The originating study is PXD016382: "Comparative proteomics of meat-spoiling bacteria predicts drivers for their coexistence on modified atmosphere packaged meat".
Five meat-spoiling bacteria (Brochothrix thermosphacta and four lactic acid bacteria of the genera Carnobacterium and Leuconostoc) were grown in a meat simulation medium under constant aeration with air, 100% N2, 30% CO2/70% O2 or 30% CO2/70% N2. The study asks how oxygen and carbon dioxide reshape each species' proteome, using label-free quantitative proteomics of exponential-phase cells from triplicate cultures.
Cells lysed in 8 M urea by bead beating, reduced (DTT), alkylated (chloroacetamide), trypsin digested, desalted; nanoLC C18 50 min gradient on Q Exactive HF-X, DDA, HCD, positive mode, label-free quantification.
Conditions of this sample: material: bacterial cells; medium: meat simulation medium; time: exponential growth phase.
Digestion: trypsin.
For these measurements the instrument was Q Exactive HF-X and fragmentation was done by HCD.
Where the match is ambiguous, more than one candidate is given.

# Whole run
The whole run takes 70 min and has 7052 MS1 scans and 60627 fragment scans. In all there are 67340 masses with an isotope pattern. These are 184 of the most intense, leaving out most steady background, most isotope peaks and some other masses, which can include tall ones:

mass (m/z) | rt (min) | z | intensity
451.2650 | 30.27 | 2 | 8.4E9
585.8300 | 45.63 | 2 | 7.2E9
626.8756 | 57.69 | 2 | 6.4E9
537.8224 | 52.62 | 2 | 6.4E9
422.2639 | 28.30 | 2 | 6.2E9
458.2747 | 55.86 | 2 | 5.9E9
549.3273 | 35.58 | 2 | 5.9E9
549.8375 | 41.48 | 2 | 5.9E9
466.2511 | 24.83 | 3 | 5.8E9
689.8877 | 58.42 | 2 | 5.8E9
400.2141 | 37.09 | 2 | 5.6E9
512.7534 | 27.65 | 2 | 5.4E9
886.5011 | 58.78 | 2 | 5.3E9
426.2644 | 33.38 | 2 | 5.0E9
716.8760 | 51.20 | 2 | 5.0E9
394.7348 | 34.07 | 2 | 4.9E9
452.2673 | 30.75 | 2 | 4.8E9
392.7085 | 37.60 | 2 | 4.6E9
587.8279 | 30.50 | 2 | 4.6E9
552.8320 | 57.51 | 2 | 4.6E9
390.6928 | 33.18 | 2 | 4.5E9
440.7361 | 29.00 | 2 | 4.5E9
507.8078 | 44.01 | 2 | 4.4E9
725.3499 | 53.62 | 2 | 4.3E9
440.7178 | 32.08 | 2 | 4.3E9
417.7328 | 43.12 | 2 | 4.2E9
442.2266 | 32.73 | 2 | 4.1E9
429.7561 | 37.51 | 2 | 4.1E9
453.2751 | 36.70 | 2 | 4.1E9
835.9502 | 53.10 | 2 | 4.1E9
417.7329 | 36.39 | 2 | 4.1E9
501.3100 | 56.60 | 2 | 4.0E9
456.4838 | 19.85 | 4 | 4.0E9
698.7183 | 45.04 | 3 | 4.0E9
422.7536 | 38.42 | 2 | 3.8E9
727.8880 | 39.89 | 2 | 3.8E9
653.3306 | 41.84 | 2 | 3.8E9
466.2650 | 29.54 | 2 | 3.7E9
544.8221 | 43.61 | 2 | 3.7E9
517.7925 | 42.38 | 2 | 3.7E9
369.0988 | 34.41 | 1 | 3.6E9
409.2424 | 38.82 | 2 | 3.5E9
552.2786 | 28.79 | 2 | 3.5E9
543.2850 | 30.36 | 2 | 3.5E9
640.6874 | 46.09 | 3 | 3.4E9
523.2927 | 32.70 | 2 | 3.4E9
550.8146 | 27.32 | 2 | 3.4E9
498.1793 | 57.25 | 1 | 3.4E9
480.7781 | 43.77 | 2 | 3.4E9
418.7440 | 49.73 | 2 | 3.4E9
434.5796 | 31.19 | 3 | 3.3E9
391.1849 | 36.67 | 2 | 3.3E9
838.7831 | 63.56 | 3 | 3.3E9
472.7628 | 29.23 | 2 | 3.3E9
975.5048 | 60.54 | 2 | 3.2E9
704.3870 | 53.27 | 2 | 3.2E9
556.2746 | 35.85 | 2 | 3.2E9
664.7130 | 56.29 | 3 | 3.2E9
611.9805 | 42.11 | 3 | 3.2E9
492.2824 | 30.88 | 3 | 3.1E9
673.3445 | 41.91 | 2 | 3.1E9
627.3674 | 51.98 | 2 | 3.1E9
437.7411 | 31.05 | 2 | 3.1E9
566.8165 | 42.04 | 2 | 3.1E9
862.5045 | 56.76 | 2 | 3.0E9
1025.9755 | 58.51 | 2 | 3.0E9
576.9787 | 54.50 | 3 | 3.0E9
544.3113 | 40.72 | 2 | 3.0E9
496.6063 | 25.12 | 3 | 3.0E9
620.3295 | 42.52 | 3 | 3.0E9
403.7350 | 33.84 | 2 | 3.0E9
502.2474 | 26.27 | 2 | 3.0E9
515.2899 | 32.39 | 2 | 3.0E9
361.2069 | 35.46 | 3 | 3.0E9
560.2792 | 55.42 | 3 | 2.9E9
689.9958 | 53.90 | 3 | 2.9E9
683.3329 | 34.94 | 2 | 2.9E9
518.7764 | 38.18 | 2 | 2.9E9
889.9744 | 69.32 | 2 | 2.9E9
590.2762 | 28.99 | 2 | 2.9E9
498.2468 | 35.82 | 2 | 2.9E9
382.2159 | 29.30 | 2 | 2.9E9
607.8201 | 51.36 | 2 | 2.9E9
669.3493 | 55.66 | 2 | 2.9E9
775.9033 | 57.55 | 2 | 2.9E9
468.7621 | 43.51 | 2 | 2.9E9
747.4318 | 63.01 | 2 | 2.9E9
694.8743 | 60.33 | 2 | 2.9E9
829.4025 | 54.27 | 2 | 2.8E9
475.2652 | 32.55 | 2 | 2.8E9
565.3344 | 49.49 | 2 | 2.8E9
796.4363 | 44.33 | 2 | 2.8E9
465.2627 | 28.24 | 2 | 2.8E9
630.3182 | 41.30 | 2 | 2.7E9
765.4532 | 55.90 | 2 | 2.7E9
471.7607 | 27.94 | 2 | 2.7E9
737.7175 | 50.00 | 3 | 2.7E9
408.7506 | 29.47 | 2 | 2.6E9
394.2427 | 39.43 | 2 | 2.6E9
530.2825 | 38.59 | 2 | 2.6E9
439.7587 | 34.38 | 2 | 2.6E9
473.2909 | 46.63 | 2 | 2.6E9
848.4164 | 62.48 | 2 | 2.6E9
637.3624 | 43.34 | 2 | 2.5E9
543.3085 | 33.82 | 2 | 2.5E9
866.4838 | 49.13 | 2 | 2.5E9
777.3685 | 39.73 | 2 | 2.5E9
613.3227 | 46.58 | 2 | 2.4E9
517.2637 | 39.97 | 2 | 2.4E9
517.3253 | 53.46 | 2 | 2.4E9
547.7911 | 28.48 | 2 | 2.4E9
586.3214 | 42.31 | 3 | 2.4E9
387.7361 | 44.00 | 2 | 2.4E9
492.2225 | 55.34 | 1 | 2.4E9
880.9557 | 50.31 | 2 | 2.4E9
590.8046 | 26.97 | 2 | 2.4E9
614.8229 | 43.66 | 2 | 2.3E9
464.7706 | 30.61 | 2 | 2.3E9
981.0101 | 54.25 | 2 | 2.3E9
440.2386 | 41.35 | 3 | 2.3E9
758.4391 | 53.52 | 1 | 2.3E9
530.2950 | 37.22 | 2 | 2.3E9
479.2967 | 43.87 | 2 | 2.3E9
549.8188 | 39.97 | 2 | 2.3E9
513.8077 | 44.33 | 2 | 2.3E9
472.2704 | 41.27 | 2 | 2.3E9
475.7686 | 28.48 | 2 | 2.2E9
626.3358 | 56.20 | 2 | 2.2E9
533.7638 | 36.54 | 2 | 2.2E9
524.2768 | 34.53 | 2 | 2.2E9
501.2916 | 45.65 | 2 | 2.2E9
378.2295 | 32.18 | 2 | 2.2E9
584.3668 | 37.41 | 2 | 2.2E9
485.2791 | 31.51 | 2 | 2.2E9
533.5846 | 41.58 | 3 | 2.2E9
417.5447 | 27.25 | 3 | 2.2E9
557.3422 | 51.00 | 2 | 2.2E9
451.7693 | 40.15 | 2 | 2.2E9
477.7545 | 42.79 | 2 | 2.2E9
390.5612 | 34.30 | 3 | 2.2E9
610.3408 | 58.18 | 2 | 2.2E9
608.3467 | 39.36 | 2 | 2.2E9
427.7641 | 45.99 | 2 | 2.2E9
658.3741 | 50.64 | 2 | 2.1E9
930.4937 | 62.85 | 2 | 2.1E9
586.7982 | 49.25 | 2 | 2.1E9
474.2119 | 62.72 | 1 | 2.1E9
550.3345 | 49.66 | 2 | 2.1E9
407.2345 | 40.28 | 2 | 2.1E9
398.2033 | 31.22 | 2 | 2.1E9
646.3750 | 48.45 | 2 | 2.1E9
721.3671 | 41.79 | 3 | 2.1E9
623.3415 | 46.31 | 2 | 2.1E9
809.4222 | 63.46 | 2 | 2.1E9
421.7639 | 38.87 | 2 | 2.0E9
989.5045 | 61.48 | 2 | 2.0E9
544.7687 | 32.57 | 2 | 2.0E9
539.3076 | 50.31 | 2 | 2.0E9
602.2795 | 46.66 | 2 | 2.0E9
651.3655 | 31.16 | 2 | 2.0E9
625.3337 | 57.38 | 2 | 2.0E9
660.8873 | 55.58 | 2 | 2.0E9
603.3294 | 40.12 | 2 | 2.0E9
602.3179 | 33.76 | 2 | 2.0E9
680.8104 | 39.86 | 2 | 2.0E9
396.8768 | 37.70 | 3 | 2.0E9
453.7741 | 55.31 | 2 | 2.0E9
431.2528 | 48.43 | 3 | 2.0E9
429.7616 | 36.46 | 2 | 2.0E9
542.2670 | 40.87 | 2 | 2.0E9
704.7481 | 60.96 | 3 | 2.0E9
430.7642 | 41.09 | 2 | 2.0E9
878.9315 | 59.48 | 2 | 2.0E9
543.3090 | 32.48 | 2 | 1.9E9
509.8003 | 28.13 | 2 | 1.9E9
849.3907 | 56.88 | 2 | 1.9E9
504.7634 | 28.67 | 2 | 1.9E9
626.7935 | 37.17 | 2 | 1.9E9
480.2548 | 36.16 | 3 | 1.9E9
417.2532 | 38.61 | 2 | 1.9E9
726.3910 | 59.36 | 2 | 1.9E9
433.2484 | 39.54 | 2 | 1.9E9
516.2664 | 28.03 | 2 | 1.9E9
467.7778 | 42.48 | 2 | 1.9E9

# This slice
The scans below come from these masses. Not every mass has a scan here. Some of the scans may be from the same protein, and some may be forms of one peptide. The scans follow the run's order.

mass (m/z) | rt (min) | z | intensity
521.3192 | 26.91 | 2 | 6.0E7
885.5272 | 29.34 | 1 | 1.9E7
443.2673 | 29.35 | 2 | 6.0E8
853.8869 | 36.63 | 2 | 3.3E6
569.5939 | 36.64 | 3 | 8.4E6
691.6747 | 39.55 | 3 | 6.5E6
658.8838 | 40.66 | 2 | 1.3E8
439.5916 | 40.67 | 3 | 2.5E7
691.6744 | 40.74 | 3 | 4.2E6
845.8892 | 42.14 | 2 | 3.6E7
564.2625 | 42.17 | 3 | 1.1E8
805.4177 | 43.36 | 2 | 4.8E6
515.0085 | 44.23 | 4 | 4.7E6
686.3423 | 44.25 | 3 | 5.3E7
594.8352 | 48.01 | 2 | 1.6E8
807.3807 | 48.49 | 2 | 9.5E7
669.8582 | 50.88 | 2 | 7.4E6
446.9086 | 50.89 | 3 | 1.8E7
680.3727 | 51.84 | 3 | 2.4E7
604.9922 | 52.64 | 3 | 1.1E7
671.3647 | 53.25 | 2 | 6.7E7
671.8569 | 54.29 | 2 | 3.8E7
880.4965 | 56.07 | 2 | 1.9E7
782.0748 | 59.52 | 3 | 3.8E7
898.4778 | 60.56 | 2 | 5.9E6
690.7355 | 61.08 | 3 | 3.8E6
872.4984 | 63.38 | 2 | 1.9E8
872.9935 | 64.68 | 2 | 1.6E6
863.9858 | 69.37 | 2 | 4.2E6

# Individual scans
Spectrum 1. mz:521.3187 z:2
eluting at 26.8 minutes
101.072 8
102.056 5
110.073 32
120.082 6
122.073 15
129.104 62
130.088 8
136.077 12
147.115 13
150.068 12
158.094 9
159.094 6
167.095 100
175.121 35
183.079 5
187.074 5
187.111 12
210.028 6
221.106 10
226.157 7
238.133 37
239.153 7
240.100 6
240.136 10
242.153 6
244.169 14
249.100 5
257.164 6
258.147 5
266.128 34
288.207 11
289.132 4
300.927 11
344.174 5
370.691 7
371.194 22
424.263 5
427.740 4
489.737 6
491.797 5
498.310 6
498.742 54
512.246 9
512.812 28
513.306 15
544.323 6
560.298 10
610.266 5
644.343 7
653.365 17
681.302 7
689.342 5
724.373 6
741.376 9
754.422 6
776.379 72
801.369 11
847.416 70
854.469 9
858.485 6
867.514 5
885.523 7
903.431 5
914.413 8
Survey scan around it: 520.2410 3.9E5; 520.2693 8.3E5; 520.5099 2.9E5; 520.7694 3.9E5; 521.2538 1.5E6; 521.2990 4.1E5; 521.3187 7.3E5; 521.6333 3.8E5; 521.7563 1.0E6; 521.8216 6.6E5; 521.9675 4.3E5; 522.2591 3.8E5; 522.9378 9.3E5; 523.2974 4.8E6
Proposed peptide: RVIEQQIR (prob. 0.90)
From: ATP-dependent Clp protease ATP-binding subunit (KII88_08540, A0AB35G192)
Ion assignments:
175.121 → y1
288.207 → y2
544.323 → y4
885.523 → y7
498.310 → b4
754.422 → b6
867.514 → b7
158.094 → y1-NH3
239.153 → b2-NH3
512.812 → parent-NH3 2+
101.072 → imm. Q
102.056 → imm. E

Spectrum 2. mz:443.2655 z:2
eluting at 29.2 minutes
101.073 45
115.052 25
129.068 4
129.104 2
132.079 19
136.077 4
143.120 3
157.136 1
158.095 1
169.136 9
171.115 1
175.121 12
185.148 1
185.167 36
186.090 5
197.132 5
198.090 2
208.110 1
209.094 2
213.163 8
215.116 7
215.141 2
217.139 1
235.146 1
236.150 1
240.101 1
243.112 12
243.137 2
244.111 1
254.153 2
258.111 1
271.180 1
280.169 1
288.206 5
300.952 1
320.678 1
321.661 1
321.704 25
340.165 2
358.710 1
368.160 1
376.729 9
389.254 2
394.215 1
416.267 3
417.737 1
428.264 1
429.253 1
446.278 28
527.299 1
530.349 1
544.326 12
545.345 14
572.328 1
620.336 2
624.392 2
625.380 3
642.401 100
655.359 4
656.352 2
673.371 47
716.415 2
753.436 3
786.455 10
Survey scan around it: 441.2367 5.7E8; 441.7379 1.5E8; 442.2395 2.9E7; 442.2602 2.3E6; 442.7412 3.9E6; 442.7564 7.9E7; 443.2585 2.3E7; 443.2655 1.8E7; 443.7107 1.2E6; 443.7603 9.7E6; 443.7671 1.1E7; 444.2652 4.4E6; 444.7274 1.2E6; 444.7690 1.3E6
Relative to scan 1, the neutral mass is about 156.11 Da lighter. The peaks in common include that scan's y1, y2 and y4.
Proposed peptide: VIEQQIR (prob. 0.99)
From: ATP-dependent Clp protease ATP-binding subunit (KII88_08540, A0AB35G192)
Ion assignments:
175.121 → y1
288.206 → y2
416.267 → y3
544.326 → y4
673.371 → y5
786.455 → y6
213.163 → b2
158.095 → y1-NH3
271.180 → y2-NH3
527.299 → y4-NH3
655.359 → y5-H2O
185.167 → a2
101.073 → imm. Q

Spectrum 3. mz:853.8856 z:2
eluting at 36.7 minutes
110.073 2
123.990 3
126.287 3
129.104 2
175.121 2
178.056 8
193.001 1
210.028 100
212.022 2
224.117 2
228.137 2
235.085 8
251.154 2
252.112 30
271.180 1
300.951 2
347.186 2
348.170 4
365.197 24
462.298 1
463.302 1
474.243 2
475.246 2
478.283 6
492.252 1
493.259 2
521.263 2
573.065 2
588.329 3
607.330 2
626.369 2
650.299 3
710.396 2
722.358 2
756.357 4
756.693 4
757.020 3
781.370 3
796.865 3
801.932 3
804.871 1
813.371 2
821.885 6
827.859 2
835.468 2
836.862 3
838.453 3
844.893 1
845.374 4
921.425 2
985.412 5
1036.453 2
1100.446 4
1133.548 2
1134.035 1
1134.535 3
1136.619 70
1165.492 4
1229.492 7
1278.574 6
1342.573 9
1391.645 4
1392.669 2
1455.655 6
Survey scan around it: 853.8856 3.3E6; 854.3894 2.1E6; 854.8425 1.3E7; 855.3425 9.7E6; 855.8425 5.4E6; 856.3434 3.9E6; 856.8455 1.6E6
Proposed peptide: NHLIEDGYDEAM(+15.99)GAR (prob. 0.99)
From: ATP-dependent Clp protease ATP-binding subunit (KII88_08540, A0AB35G192)
Ion assignments:
175.121 → y1
650.299 → y6
985.412 → y9
1100.446 → y10
1229.492 → y11
1342.573 → y12
1455.655 → y13
796.865 → y14 2+
252.112 → b2
365.197 → b3
478.283 → b4
607.330 → b5
722.358 → b6
1165.492 → y11-CH4SO
1278.574 → y12-CH4SO
235.085 → b2-NH3
347.186 → b3-H2O
348.170 → b3-NH3
224.117 → a2
821.885 → parent-CH4SO 2+
845.374 → parent-NH3 2+
110.073 → imm. H

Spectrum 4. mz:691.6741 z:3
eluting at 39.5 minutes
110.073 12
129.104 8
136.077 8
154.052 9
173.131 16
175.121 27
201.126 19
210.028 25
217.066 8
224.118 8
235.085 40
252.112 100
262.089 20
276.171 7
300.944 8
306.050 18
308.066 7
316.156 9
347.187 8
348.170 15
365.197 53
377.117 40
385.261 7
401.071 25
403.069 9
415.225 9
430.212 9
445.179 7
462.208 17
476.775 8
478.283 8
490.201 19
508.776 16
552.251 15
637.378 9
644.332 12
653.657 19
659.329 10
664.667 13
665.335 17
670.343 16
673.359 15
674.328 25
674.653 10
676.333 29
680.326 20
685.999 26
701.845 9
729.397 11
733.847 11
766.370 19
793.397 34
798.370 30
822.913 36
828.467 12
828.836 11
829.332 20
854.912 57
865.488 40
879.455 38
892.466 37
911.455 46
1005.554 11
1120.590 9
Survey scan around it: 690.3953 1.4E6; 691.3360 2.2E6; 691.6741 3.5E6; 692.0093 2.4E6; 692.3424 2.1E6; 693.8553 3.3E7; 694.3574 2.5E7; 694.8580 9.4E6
Relative to scan 3, the neutral mass is about 366.24 Da heavier. Shared peaks include that scan's b2, b3, b4 and y1.
Proposed peptide: NHLIEDGYDEAM(+15.99)GARPLR (prob. 0.90)
From: ATP-dependent Clp protease ATP-binding subunit (KII88_08540, A0AB35G192)
Ion assignments:
175.121 → y1
385.261 → y3
508.776 → y9 2+
676.333 → y12 2+
733.847 → y13 2+
798.370 → y14 2+
854.912 → y15 2+
911.455 → y16 2+
653.657 → y17 3+
252.112 → b2
365.197 → b3
478.283 → b4
476.775 → y9-CH4SO 2+
644.332 → y12-CH4SO 2+
701.845 → y13-CH4SO 2+
766.370 → y14-CH4SO 2+
822.913 → y15-CH4SO 2+
879.455 → y16-CH4SO 2+
235.085 → b2-NH3
347.187 → b3-H2O
348.170 → b3-NH3
224.118 → a2
670.343 → parent-CH4SO 3+
685.999 → parent-NH3 3+
110.073 → imm. H
136.077 → imm. Y

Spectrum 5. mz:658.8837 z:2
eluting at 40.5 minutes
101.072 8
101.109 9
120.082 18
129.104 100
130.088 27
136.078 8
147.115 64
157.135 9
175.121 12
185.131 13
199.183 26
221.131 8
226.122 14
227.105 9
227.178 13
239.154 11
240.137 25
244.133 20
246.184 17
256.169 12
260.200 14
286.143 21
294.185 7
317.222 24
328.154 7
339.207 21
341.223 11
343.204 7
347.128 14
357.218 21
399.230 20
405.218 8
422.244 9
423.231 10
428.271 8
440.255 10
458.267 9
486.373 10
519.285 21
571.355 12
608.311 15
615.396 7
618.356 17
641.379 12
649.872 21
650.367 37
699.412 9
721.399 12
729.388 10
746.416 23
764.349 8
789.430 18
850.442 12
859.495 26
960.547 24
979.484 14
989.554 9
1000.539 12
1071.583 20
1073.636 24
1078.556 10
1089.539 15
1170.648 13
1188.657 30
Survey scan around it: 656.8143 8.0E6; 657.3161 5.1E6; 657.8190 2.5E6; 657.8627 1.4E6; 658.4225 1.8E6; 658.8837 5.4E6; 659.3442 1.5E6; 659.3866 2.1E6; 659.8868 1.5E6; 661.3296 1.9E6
Proposed peptide: KDLTLQVSDAVK (prob. 0.99)
From: ATP-dependent Clp protease ATP-binding subunit (KII88_08540, A0AB35G192)
Ion assignments:
147.115 → y1
246.184 → y2
317.222 → y3
519.285 → y5
618.356 → y6
746.416 → y7
859.495 → y8
960.547 → y9
1073.636 → y10
1188.657 → y11
244.133 → b2
357.218 → b3
458.267 → b4
571.355 → b5
699.412 → b6
1000.539 → b9
1071.583 → b10
1170.648 → b11
129.104 → y1-H2O
130.088 → y1-NH3
729.388 → y7-NH3
226.122 → b2-H2O
227.105 → b2-NH3
339.207 → b3-H2O
440.255 → b4-H2O
101.109 → a1
649.872 → parent-H2O 2+
650.367 → parent-NH3 2+
286.143 → int DAV
341.223 → int LQV
343.204 → int TLQ
101.072 → imm. Q

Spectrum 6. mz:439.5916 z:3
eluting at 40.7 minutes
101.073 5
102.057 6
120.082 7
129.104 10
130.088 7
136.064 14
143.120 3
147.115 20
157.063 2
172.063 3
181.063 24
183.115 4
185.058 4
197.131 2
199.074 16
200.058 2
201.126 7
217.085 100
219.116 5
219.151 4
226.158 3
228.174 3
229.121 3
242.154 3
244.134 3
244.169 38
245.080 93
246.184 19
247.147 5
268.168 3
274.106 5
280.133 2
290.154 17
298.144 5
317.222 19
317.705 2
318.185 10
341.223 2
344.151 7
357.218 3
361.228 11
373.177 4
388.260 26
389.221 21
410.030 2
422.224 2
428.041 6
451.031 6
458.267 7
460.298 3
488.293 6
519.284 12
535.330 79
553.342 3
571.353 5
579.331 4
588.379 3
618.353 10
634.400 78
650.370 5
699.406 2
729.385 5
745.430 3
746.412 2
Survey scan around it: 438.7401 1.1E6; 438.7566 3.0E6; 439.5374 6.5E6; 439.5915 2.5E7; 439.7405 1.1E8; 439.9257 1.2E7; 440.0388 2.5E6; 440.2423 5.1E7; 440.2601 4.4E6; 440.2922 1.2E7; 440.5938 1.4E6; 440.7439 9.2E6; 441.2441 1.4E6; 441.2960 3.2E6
The same neutral mass as scan 5, in a different charge state and at about the same time. Shared peaks include scan 5's b5, b6, y1, y2, y3, y5, y6 and y7.
Proposed peptide: KDLTLQVSDAVK (prob. 0.90)
From: ATP-dependent Clp protease ATP-binding subunit (KII88_08540, A0AB35G192)
Ion assignments:
147.115 → y1
246.184 → y2
317.222 → y3
519.284 → y5
618.353 → y6
746.412 → y7
244.134 → b2
357.218 → b3
458.267 → b4
571.353 → b5
699.406 → b6
129.104 → y1-H2O
130.088 → y1-NH3
228.174 → y2-H2O
729.385 → y7-NH3
553.342 → b5-H2O
101.073 → imm. Q

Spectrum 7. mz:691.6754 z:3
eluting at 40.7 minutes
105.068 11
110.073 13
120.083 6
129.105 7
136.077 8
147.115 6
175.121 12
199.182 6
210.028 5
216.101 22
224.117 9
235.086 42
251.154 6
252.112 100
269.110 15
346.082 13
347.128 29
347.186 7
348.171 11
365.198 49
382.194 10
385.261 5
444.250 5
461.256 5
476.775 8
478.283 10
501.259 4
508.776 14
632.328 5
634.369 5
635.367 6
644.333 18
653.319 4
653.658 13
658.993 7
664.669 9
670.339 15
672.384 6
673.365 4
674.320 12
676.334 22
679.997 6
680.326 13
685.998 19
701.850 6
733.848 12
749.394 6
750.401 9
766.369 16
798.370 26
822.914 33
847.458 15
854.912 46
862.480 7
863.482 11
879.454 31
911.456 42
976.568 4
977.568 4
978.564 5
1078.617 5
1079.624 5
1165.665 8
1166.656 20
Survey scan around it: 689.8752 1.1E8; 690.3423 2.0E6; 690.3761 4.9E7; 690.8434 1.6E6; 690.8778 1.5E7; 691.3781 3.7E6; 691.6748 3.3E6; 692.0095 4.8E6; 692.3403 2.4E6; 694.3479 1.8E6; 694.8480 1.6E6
The same precursor as scan 4. Recurring here: that scan's y3, y9 2+, y12 2+, y13 2+, y14 2+, y15 2+, y16 2+ and y17 3+.
Proposed peptide: NHLIEDGYDEAM(+15.99)GARPLR (prob. 0.99)
From: ATP-dependent Clp protease ATP-binding subunit (KII88_08540, A0AB35G192)
Ion assignments:
175.121 → y1
385.261 → y3
444.250 → y8 2+
508.776 → y9 2+
676.334 → y12 2+
733.848 → y13 2+
798.370 → y14 2+
854.912 → y15 2+
911.456 → y16 2+
653.658 → y17 3+
252.112 → b2
365.198 → b3
478.283 → b4
476.775 → y9-CH4SO 2+
644.333 → y12-CH4SO 2+
701.850 → y13-CH4SO 2+
766.369 → y14-CH4SO 2+
822.914 → y15-CH4SO 2+
879.454 → y16-CH4SO 2+
235.086 → b2-NH3
347.186 → b3-H2O
348.171 → b3-NH3
461.256 → b4-NH3
224.117 → a2
670.339 → parent-CH4SO 3+
685.998 → parent-NH3 3+
251.154 → int HL
110.073 → imm. H
136.077 → imm. Y

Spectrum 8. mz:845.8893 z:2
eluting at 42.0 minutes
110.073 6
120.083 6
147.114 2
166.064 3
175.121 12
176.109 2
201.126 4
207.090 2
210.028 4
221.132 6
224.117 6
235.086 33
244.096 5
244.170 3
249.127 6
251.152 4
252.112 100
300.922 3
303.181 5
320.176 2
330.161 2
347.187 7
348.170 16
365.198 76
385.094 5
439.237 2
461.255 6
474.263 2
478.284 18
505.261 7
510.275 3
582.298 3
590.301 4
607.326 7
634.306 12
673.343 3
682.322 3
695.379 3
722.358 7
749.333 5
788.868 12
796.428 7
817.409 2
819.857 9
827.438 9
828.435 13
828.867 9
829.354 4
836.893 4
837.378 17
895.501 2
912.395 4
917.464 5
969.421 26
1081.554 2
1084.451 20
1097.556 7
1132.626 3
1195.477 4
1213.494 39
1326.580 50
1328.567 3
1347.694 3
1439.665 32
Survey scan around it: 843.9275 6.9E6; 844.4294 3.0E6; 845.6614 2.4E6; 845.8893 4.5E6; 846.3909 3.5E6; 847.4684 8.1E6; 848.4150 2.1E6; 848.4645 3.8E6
Against scan 3, the neutral mass is about 15.99 Da lighter. The peaks in common include that scan's b2, b3, b4, b5, b6 and y1. Shifted by that mass: that scan's y6 to 634.306, y9 to 969.421, y10 to 1084.451, y11 to 1213.494, y12 to 1326.580.
Proposed peptide: NHLIEDGYDEAMGAR (prob. 0.99)
From: ATP-dependent Clp protease ATP-binding subunit (KII88_08540, A0AB35G192)
Ion assignments:
175.121 → y1
303.181 → y3
505.261 → y5
634.306 → y6
749.333 → y7
912.395 → y8
969.421 → y9
1084.451 → y10
1213.494 → y11
1326.580 → y12
1439.665 → y13
788.868 → y14 2+
252.112 → b2
365.198 → b3
478.284 → b4
607.326 → b5
722.358 → b6
1195.477 → y11-H2O
235.086 → b2-NH3
347.187 → b3-H2O
348.170 → b3-NH3
461.255 → b4-NH3
590.301 → b5-NH3
224.117 → a2
837.378 → parent-NH3 2+
251.152 → int HL
110.073 → imm. H

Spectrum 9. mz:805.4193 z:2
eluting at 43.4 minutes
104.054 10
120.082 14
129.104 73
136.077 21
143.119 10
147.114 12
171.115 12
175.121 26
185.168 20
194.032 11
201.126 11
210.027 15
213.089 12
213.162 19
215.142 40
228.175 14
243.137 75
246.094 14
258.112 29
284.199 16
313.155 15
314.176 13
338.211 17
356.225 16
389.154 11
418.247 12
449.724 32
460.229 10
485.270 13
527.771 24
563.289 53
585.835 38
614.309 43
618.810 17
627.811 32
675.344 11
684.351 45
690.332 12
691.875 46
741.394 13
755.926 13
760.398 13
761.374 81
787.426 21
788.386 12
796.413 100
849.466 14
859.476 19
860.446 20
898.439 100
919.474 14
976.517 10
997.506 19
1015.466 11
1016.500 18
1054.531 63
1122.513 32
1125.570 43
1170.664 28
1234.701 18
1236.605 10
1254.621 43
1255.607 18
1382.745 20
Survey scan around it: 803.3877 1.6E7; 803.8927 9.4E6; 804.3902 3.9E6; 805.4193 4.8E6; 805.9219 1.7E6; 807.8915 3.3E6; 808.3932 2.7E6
Proposed peptide: unidentified

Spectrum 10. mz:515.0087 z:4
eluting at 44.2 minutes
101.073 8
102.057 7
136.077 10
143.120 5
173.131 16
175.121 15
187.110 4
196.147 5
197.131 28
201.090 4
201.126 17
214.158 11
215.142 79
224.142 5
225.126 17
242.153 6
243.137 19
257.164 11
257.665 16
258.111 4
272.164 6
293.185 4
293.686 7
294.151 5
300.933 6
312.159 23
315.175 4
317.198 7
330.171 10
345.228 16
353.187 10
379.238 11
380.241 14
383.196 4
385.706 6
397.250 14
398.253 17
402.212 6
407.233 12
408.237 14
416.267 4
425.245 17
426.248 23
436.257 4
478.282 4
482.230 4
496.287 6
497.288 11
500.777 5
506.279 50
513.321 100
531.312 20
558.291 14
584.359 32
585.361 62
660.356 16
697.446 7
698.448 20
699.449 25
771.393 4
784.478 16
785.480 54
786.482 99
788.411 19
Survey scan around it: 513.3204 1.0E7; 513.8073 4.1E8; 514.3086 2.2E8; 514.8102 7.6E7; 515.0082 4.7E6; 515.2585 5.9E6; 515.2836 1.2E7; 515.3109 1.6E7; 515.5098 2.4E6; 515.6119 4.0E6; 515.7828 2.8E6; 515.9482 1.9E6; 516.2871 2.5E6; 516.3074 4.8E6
Relative to scan 4, the neutral mass is about 15.99 Da lighter. Shared peaks include scan 4's b4 and y1. Shifted by that mass, divided by the ion's charge: that scan's y9 2+ to 500.777.
Proposed peptide: NHLIEDGYDEAMGARPLR (prob. 0.90)
From: ATP-dependent Clp protease ATP-binding subunit (KII88_08540, A0AB35G192)
Ion assignments:
175.121 → y1
436.257 → y8 2+
500.777 → y9 2+
558.291 → y10 2+
478.282 → b4
102.057 → imm. E
136.077 → imm. Y
Probably mixed in: ELSLAPVAAR, 2+, precursor 513.81. Ions: b2 243.137, y3 317.198, b3 330.171, y4 416.267, y5 513.321, y6 584.359, y7 697.446, y8 784.478

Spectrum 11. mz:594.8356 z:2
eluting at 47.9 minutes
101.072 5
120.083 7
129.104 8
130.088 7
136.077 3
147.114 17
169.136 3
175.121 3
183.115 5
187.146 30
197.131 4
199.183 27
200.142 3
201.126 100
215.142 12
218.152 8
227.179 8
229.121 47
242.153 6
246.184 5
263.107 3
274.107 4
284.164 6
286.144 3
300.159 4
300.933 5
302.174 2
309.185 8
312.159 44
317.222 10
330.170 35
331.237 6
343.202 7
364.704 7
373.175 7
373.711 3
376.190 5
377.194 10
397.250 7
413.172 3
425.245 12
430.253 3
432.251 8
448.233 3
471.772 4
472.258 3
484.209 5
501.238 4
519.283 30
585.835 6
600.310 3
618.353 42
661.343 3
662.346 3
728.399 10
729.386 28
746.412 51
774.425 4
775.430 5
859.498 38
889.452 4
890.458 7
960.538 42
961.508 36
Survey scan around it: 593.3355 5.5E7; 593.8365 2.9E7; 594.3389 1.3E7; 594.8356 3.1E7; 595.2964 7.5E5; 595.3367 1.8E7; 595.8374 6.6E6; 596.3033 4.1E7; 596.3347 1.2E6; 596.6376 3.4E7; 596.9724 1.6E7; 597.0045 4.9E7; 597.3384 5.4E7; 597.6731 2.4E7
Against scan 5, the neutral mass is about 128.10 Da lighter. Shared peaks include that scan's y1, y2, y3, y5, y6, y7, y8 and y9. Shifted by that mass: that scan's b3 to 229.121 (b2 here), b4 to 330.170 (b3 here).
Proposed peptide: DLTLQVSDAVK (prob. 0.99)
From: ATP-dependent Clp protease ATP-binding subunit (KII88_08540, A0AB35G192)
Ion assignments:
147.114 → y1
246.184 → y2
317.222 → y3
432.251 → y4
519.283 → y5
618.353 → y6
746.412 → y7
373.711 → y7 2+
859.498 → y8
430.253 → y8 2+
960.538 → y9
229.121 → b2
330.170 → b3
129.104 → y1-H2O
130.088 → y1-NH3
728.399 → y7-H2O
729.386 → y7-NH3
364.704 → y7-H2O 2+
471.772 → y9-H2O 2+
312.159 → b3-H2O
425.245 → b4-H2O
201.126 → a2
302.174 → a3
585.835 → parent-H2O 2+
187.146 → int LT-CO
197.131 → int LT-H2O
215.142 → int LT
242.153 → int LQ
274.107 → int SDA
286.144 → int DAV
343.202 → int TLQ
373.175 → int VSDA
101.072 → imm. Q

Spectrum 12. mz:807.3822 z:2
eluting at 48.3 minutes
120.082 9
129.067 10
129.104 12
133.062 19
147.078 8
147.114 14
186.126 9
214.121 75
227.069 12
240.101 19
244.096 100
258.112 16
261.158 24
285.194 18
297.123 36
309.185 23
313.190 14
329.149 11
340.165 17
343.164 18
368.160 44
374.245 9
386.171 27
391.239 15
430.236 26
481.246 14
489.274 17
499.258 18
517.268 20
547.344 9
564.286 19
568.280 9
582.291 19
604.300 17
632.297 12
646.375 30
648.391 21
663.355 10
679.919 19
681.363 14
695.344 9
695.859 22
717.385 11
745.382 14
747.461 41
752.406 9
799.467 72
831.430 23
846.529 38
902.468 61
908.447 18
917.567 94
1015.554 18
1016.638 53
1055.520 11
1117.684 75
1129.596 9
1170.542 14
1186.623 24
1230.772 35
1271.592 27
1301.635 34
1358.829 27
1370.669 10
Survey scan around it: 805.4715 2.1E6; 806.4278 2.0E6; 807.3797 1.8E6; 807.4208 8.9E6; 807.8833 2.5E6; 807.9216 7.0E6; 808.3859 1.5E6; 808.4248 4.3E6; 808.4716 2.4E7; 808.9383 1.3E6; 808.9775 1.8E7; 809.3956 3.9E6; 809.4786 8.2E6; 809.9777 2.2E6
Proposed peptide: DQVTDFYLDSPGEK (prob. 0.99)
From: ATP-dependent Clp protease ATP-binding subunit (KII88_08540, A0AB35G192)
Ion assignments:
147.114 → y1
430.236 → y4
517.268 → y5
632.297 → y6
745.382 → y7
908.447 → y8
1055.520 → y9
1170.542 → y10
1271.592 → y11
1370.669 → y12
244.096 → b2
343.164 → b3
129.104 → y1-H2O
499.258 → y5-H2O
227.069 → b2-NH3
120.082 → imm. F
Probably mixed in: GGVVDGNIANLDDINK, 2+, precursor 807.42. Ions: b3 214.121, y2 261.158, b4 313.190, y3 374.245, y4 489.274, y5 604.300, y6 717.385, y7 831.430, y8 902.468, y9 1015.554, y10 1129.596, y11 1186.623

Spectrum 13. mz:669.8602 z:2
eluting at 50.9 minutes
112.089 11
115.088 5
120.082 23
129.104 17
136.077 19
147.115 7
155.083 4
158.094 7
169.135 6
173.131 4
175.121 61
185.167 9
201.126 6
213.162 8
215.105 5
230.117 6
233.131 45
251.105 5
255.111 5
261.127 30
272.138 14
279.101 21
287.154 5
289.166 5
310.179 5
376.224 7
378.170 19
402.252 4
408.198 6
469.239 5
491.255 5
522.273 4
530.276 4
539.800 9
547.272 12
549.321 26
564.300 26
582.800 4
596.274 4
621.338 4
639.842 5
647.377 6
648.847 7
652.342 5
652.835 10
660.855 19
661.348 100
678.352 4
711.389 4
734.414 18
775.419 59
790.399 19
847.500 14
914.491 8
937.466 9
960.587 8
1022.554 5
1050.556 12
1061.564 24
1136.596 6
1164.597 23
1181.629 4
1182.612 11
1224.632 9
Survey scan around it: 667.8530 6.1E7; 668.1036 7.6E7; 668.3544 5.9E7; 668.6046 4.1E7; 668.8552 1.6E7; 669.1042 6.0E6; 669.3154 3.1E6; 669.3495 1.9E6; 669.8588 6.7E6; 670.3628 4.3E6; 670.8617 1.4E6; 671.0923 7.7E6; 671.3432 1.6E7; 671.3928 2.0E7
Proposed peptide: PYFRPEFLNR (prob. 0.99)
From: ATP-dependent Clp protease ATP-binding subunit (KII88_08540, A0AB35G192)
Ion assignments:
175.121 → y1
289.166 → y2
402.252 → y3
549.321 → y4
775.419 → y6
539.800 → y8 2+
621.338 → y9 2+
261.127 → b2
408.198 → b3
564.300 → b4
661.348 → b5
790.399 → b6
937.466 → b7
469.239 → b7 2+
1050.556 → b8
1164.597 → b9
582.800 → b9 2+
158.094 → y1-NH3
272.138 → y2-NH3
914.491 → y7-NH3
1061.564 → y8-NH3
1224.632 → y9-NH3
547.272 → b4-NH3
233.131 → a2
1022.554 → a8
1136.596 → a9
660.855 → parent-H2O 2+
530.276 → int FRPE
112.089 → imm. R-NH3
120.082 → imm. F
136.077 → imm. Y

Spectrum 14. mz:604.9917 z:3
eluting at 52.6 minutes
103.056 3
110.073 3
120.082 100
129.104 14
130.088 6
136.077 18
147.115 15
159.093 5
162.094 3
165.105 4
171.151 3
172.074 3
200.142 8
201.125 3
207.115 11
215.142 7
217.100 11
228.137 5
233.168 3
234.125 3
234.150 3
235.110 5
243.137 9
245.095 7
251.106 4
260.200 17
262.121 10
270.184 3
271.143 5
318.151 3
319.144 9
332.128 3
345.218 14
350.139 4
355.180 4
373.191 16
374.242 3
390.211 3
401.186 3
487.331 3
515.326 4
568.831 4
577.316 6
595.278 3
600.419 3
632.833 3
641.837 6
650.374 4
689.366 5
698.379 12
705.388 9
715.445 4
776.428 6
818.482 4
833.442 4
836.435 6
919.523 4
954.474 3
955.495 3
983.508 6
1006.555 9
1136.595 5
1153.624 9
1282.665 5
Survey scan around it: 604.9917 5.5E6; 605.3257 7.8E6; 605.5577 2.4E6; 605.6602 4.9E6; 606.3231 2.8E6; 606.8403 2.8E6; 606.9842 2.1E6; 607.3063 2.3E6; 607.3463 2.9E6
Proposed peptide: FNGVIEFSTLSKDDLK (prob. 0.99)
From: ATP-dependent Clp protease ATP-binding subunit (KII88_08540, A0AB35G192)
Ion assignments:
147.115 → y1
260.200 → y2
705.388 → y6
919.523 → y8
1006.555 → y9
1153.624 → y10
577.316 → y10 2+
1282.665 → y11
641.837 → y11 2+
698.379 → y12 2+
776.428 → y14 2+
833.442 → y15 2+
262.121 → b2
319.144 → b3
129.104 → y1-H2O
130.088 → y1-NH3
1136.595 → y10-NH3
632.833 → y11-H2O 2+
245.095 → b2-NH3
401.186 → b4-NH3
234.125 → a2
172.074 → int NG
201.125 → int LS
207.115 → int FS-CO
215.142 → int TL
217.100 → int FS-H2O
235.110 → int FS
243.137 → int IE
270.184 → int GVI
271.143 → int NGV
120.082 → imm. F

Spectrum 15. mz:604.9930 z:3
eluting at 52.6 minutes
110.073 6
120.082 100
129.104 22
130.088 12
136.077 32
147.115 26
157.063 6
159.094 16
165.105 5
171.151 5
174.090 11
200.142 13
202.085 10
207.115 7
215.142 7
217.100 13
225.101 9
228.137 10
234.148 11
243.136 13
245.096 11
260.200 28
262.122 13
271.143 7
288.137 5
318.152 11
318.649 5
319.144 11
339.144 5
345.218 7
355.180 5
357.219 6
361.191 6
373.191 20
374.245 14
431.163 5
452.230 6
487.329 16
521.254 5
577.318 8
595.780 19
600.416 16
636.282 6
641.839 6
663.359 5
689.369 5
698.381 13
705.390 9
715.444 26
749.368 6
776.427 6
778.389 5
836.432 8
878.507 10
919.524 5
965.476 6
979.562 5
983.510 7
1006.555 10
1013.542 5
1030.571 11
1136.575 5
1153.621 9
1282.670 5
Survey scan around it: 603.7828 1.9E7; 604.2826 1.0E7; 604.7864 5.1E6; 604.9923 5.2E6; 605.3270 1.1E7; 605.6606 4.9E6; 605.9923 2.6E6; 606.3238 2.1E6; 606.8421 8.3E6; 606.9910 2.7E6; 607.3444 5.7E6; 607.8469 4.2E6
The same precursor as scan 14 and at about the same time. Shared peaks include that scan's y8, y9, y10, y10 2+, y11, y11 2+, y12 2+ and y14 2+.
Proposed peptide: FNGVIEFSTLSKDDLK (prob. 0.99)
From: ATP-dependent Clp protease ATP-binding subunit (KII88_08540, A0AB35G192)
Ion assignments:
147.115 → y1
260.200 → y2
705.390 → y6
919.524 → y8
1006.555 → y9
1153.621 → y10
577.318 → y10 2+
1282.670 → y11
641.839 → y11 2+
698.381 → y12 2+
776.427 → y14 2+
262.122 → b2
319.144 → b3
129.104 → y1-H2O
130.088 → y1-NH3
357.219 → y3-H2O
245.096 → b2-NH3
271.143 → int NGV
120.082 → imm. F

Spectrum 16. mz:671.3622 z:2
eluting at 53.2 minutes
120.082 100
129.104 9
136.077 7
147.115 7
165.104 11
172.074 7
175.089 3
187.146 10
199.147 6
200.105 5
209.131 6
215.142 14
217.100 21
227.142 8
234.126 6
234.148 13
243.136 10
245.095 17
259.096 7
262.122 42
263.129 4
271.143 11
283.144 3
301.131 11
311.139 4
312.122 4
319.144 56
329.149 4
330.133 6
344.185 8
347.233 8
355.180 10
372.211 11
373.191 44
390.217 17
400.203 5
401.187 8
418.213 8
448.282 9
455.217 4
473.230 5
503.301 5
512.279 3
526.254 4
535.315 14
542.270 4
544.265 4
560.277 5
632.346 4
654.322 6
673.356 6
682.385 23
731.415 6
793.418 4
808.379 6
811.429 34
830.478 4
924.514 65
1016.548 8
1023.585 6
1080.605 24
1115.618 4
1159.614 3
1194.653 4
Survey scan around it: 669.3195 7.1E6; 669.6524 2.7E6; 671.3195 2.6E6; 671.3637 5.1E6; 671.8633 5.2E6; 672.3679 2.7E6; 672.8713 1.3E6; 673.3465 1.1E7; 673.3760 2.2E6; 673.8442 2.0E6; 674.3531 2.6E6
Relative to scan 14, the neutral mass is about 471.24 Da lighter. The peaks in common include that scan's b2, b3 and y1. Moved by the same mass: scan 14's y6 to 234.148 (y2 here), y8 to 448.282 (y4 here), y9 to 535.315 (y5 here), y10 to 682.385 (y6 here), y11 to 811.429 (y7 here).
Proposed peptide: FNGVIEFSTLSK (prob. 0.99)
From: ATP-dependent Clp protease ATP-binding subunit (KII88_08540, A0AB35G192)
Ion assignments:
147.115 → y1
234.148 → y2
347.233 → y3
448.282 → y4
535.315 → y5
682.385 → y6
811.429 → y7
924.514 → y8
1023.585 → y9
1080.605 → y10
1194.653 → y11
262.122 → b2
319.144 → b3
418.213 → b4
129.104 → y1-H2O
793.418 → y7-H2O
245.095 → b2-NH3
301.131 → b3-H2O
400.203 → b4-H2O
401.187 → b4-NH3
234.126 → a2
390.217 → a4
172.074 → int NG
187.146 → int TL-CO
215.142 → int TL
243.136 → int IE
271.143 → int NGV
120.082 → imm. F

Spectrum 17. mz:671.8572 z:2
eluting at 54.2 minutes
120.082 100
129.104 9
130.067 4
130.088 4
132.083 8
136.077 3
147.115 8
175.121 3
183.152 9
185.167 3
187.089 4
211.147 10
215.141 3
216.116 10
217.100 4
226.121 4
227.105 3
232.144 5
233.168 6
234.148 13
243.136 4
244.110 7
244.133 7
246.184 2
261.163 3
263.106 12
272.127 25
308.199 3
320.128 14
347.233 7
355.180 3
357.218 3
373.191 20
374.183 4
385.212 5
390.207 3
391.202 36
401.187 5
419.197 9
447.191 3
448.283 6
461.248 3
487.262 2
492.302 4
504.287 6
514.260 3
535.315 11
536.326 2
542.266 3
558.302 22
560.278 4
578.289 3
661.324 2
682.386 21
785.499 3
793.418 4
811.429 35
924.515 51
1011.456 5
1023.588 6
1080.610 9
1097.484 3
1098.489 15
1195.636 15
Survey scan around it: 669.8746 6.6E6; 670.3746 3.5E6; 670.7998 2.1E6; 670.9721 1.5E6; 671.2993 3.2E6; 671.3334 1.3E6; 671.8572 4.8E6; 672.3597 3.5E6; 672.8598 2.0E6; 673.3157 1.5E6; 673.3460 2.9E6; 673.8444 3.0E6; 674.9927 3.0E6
Against scan 16, the neutral mass is about 0.99 Da heavier. Shared peaks include scan 16's y3, y4, y5, y6, y7, y8, y9 and y10. Shifted by that mass: that scan's b2 to 263.106, b3 to 320.128, b4 to 419.197, y11 to 1195.636.
Proposed peptide: FN(+0.98)GVIEFSTLSK (prob. 0.99)
From: ATP-dependent Clp protease ATP-binding subunit (KII88_08540, A0AB35G192)
Ion assignments:
147.115 → y1
234.148 → y2
347.233 → y3
448.283 → y4
535.315 → y5
682.386 → y6
811.429 → y7
924.515 → y8
1023.588 → y9
1080.610 → y10
1195.636 → y11
263.106 → b2
320.128 → b3
419.197 → b4
661.324 → b6
129.104 → y1-H2O
130.088 → y1-NH3
793.418 → y7-H2O
401.187 → b4-H2O
391.202 → a4
215.141 → int TL
243.136 → int IE
272.127 → int N(+0.98)GV
385.212 → int N(+0.98)GVI
390.207 → int IEF
120.082 → imm. F

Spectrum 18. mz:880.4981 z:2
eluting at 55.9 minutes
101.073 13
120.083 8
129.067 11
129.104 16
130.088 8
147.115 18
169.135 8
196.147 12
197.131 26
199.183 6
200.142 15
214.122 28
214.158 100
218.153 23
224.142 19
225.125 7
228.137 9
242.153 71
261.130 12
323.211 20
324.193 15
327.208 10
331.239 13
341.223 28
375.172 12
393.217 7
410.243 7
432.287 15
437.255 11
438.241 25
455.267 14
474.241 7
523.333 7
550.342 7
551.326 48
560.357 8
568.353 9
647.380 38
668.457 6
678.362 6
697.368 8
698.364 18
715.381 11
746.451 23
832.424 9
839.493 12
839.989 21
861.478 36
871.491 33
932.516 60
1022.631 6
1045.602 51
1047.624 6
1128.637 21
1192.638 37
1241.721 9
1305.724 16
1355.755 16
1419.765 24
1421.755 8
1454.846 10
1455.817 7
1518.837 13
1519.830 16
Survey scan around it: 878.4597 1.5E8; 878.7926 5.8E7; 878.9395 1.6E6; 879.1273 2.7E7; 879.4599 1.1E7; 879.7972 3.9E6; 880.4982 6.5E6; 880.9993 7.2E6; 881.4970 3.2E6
Proposed peptide: QIVNLM(+15.99)LADVSQTLAK (prob. 0.99)
From: ATP-dependent Clp protease ATP-binding subunit (KII88_08540, A0AB35G192)
Ion assignments:
147.115 → y1
218.153 → y2
331.239 → y3
432.287 → y4
647.380 → y6
746.451 → y7
861.478 → y8
932.516 → y9
1045.602 → y10
1192.638 → y11
1305.724 → y12
1419.765 → y13
1518.837 → y14
242.153 → b2
341.223 → b3
455.267 → b4
568.353 → b5
129.104 → y1-H2O
130.088 → y1-NH3
200.142 → y2-H2O
1128.637 → y11-CH4SO
1241.721 → y12-CH4SO
1454.846 → y14-CH4SO
224.142 → b2-H2O
225.125 → b2-NH3
323.211 → b3-H2O
324.193 → b3-NH3
437.255 → b4-H2O
438.241 → b4-NH3
550.342 → b5-H2O
551.326 → b5-NH3
698.364 → b6-NH3
101.073 → a1
214.158 → a2
871.491 → parent-H2O 2+
214.122 → int VN
228.137 → int NL
261.130 → int LM(+15.99)
327.208 → int IVN
375.172 → int NLM(+15.99)
474.241 → int VNLM(+15.99)
1519.830 → y14 13C

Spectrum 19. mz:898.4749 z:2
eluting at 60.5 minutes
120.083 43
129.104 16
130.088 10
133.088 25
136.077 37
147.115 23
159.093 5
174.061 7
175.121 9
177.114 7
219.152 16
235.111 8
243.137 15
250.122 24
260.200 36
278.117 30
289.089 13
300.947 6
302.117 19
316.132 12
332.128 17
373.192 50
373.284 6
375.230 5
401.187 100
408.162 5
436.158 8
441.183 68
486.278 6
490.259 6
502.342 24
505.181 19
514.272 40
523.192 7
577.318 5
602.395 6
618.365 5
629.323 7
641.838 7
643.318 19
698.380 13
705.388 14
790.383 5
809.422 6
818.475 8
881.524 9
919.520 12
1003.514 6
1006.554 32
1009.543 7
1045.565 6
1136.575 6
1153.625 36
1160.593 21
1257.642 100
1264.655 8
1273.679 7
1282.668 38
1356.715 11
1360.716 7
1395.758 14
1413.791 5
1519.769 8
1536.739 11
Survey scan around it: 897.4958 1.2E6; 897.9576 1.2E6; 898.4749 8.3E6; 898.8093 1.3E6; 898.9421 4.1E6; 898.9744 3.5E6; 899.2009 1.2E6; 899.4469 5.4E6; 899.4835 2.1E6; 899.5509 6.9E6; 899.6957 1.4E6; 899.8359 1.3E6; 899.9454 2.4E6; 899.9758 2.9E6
Compared with scan 14, the neutral mass is about 17.02 Da lighter. The peaks in common include that scan's y6, y8, y9, y10, y10 2+, y11, y11 2+ and y12 2+. Moved by the same mass: scan 14's b3 to 302.117.
Proposed peptide: FN(-17.03)GVIEFSTLSKDDLK (prob. 0.70) or other (prob. 0.30)
From: ATP-dependent Clp protease ATP-binding subunit (KII88_08540, A0AB35G192), if the peptide is right
Ion assignments:
147.115 → y1
260.200 → y2
375.230 → y3
490.259 → y4
705.388 → y6
818.475 → y7
919.520 → y8
1006.554 → y9
1153.625 → y10
577.318 → y10 2+
1282.668 → y11
641.838 → y11 2+
1395.758 → y12
698.380 → y12 2+
302.117 → b3
401.187 → b4
514.272 → b5
643.318 → b6
790.383 → b7
1536.739 → b14
129.104 → y1-H2O
130.088 → y1-NH3
1264.655 → y11-H2O
373.192 → a4
486.278 → a5
235.111 → int FS
243.137 → int IE
120.083 → imm. F

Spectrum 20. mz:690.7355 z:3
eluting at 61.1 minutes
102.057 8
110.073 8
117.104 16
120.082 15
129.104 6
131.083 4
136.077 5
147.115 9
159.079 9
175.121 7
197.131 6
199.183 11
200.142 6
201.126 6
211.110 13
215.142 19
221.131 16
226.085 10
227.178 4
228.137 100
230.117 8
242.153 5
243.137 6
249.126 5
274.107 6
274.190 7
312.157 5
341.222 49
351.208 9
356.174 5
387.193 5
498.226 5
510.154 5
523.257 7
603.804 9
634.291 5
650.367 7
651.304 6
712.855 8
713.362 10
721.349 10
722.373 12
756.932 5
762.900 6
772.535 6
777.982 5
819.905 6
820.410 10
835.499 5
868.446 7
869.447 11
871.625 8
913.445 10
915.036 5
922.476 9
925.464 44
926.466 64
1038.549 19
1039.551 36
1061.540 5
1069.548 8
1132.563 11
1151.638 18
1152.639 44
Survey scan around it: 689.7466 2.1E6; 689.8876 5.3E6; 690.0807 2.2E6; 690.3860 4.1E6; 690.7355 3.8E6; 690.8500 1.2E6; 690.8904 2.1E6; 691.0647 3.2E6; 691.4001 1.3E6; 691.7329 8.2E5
Proposed peptide: ELSADLIDDQVVISAIIKK (prob. 0.90)
From: ATP-dependent Clp protease ATP-binding subunit (KII88_08540, A0AB35G192)
Ion assignments:
147.115 → y1
772.535 → y7
777.982 → y14 2+
835.499 → y15 2+
243.137 → b2
129.104 → y1-H2O
312.157 → b3-H2O
498.226 → b5-H2O
102.057 → a1
215.142 → a2
Probably mixed in: VQLIGFGNFEVR, 2+, precursor 689.89. Ions: y1 175.121, b2 228.137, y2 274.190, b3 341.222, y7 868.446, y8 925.464, y9 1038.549, y10 1151.638

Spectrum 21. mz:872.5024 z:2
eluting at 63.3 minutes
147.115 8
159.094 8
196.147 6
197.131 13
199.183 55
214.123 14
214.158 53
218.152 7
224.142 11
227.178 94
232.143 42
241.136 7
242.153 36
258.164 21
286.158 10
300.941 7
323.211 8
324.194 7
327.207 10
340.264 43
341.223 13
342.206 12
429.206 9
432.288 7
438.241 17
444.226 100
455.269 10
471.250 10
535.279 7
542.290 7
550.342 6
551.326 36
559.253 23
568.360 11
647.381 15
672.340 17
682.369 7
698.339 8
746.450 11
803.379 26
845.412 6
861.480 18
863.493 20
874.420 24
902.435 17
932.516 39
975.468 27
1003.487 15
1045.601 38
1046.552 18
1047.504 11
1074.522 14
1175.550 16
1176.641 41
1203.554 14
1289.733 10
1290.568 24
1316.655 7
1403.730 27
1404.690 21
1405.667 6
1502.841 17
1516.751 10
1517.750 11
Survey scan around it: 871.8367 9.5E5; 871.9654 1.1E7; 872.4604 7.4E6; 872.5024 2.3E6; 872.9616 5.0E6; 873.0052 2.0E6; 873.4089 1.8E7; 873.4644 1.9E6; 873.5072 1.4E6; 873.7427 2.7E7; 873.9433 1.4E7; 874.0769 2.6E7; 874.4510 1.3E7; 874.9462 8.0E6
Relative to scan 18, the neutral mass is about 15.99 Da lighter. Recurring here: that scan's y1, y2, y4, y6, y7, y8, y9 and y10. Shifted by that mass: scan 18's y11 to 1176.641, y12 to 1289.733, y14 to 1502.841.
Proposed peptide: QIVNLMLADVSQTLAK (prob. 0.99)
From: ATP-dependent Clp protease ATP-binding subunit (KII88_08540, A0AB35G192)
Ion assignments:
147.115 → y1
218.152 → y2
432.288 → y4
647.381 → y6
746.450 → y7
861.480 → y8
932.516 → y9
1045.601 → y10
1176.641 → y11
1289.733 → y12
1502.841 → y14
242.153 → b2
341.223 → b3
455.269 → b4
224.142 → b2-H2O
323.211 → b3-H2O
324.194 → b3-NH3
438.241 → b4-NH3
550.342 → b5-H2O
551.326 → b5-NH3
682.369 → b6-NH3
214.158 → a2
863.493 → parent-H2O 2+
327.207 → int IVN

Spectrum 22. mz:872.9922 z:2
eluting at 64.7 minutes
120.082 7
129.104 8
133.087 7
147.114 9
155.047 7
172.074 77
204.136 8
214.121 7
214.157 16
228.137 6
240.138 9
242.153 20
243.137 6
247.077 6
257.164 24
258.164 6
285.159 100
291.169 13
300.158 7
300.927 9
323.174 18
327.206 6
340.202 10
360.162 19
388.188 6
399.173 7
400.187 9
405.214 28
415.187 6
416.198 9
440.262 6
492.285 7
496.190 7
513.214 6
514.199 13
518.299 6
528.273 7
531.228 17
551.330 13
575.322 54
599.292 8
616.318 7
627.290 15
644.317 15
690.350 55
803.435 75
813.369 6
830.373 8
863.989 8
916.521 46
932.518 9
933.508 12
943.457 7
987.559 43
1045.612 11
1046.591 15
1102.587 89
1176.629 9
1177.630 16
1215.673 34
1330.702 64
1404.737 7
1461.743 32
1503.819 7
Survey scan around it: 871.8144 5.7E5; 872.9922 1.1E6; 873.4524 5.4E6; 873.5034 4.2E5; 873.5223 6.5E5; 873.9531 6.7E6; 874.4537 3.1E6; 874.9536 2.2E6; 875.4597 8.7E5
Proposed peptide: none found

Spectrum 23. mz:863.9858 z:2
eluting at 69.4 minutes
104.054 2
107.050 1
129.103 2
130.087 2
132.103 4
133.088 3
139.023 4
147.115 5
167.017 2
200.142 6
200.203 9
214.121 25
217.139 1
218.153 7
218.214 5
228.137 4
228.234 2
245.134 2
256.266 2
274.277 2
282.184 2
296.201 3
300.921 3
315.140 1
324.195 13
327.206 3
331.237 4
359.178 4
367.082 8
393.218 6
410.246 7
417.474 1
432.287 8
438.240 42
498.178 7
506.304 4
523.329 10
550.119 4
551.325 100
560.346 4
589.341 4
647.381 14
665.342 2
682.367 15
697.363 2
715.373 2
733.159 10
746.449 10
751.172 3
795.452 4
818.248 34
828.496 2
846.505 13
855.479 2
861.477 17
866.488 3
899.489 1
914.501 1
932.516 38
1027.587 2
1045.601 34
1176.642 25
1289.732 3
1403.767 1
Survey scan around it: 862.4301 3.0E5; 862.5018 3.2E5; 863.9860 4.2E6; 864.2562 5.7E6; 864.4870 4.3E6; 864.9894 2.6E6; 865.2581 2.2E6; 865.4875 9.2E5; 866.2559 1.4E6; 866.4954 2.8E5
Against scan 21, this peptide measures about 17.03 Da lighter. The peaks in common include that scan's y4, y6, y7, y8, y9, y10, y11 and y12. Moved by the same mass: scan 21's b3 to 324.195, b4 to 438.240.
Proposed peptide: (-17.03)-QIVNLMLADVSQTLAK (prob. 0.99)
From: ATP-dependent Clp protease ATP-binding subunit (KII88_08540, A0AB35G192)
Ion assignments:
147.115 → y1
218.153 → y2
331.237 → y3
432.287 → y4
560.346 → y5
647.381 → y6
746.449 → y7
861.477 → y8
932.516 → y9
1045.601 → y10
1176.642 → y11
1289.732 → y12
1403.767 → y13
324.195 → b3
438.240 → b4
551.325 → b5
682.367 → b6
795.452 → b7
866.488 → b8
129.103 → y1-H2O
130.087 → y1-NH3
200.142 → y2-H2O
914.501 → y9-H2O
1027.587 → y10-H2O
665.342 → b6-NH3
296.201 → a3
410.246 → a4
523.329 → a5
214.121 → int VN
217.139 → int LM-CO
228.137 → int NL
245.134 → int LM
327.206 → int IVN
359.178 → int NLM
104.054 → imm. M

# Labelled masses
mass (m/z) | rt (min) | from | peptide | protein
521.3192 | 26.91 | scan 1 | RVIEQQIR | ATP-dependent Clp protease ATP-binding subunit (A0AB35G192)
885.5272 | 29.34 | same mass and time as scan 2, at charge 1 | VIEQQIR | ATP-dependent Clp protease ATP-binding subunit (A0AB35G192)
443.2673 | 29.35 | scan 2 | VIEQQIR | ATP-dependent Clp protease ATP-binding subunit (A0AB35G192)
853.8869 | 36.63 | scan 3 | NHLIEDGYDEAM(+15.99)GAR | ATP-dependent Clp protease ATP-binding subunit (A0AB35G192)
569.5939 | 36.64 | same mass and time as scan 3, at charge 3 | NHLIEDGYDEAM(+15.99)GAR | ATP-dependent Clp protease ATP-binding subunit (A0AB35G192)
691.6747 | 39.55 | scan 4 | NHLIEDGYDEAM(+15.99)GARPLR | ATP-dependent Clp protease ATP-binding subunit (A0AB35G192)
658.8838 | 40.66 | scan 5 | KDLTLQVSDAVK | ATP-dependent Clp protease ATP-binding subunit (A0AB35G192)
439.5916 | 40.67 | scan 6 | KDLTLQVSDAVK | ATP-dependent Clp protease ATP-binding subunit (A0AB35G192)
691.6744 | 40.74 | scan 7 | NHLIEDGYDEAM(+15.99)GARPLR | ATP-dependent Clp protease ATP-binding subunit (A0AB35G192)
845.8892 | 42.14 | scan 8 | NHLIEDGYDEAMGAR | ATP-dependent Clp protease ATP-binding subunit (A0AB35G192)
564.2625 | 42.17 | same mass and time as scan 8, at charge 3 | NHLIEDGYDEAMGAR | ATP-dependent Clp protease ATP-binding subunit (A0AB35G192)
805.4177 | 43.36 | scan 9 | no label | -
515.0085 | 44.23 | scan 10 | NHLIEDGYDEAMGARPLR | ATP-dependent Clp protease ATP-binding subunit (A0AB35G192)
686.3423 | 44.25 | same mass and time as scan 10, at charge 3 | NHLIEDGYDEAMGARPLR | ATP-dependent Clp protease ATP-binding subunit (A0AB35G192)
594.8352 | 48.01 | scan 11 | DLTLQVSDAVK | ATP-dependent Clp protease ATP-binding subunit (A0AB35G192)
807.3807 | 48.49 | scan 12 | DQVTDFYLDSPGEK | ATP-dependent Clp protease ATP-binding subunit (A0AB35G192)
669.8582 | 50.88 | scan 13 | PYFRPEFLNR | ATP-dependent Clp protease ATP-binding subunit (A0AB35G192)
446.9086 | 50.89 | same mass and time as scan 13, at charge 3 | PYFRPEFLNR | ATP-dependent Clp protease ATP-binding subunit (A0AB35G192)
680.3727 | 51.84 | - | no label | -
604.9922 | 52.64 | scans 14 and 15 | FNGVIEFSTLSKDDLK | ATP-dependent Clp protease ATP-binding subunit (A0AB35G192)
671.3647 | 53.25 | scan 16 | FNGVIEFSTLSK | ATP-dependent Clp protease ATP-binding subunit (A0AB35G192)
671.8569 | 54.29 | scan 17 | FN(+0.98)GVIEFSTLSK | ATP-dependent Clp protease ATP-binding subunit (A0AB35G192)
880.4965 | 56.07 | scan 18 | QIVNLM(+15.99)LADVSQTLAK | ATP-dependent Clp protease ATP-binding subunit (A0AB35G192)
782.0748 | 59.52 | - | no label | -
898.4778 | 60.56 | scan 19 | FN(-17.03)GVIEFSTLSKDDLK (uncertain) | ATP-dependent Clp protease ATP-binding subunit (A0AB35G192), if the peptide is right
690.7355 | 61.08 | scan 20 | ELSADLIDDQVVISAIIKK | ATP-dependent Clp protease ATP-binding subunit (A0AB35G192)
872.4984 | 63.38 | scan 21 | QIVNLMLADVSQTLAK | ATP-dependent Clp protease ATP-binding subunit (A0AB35G192)
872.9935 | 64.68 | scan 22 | no label | -
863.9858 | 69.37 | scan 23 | (-17.03)-QIVNLMLADVSQTLAK | ATP-dependent Clp protease ATP-binding subunit (A0AB35G192)

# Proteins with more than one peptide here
- Scans 1, 2, 3, 4, 5, 6, 7, 8, 10, 11, 12, 13, 14, 15, 16, 17, 18, 20, 21 and 23: 12 peptides of ATP-dependent Clp protease ATP-binding subunit (KII88_08540, A0AB35G192). These scans cover residues 595-707 of its 707 residues. Scan 19 may belong here too.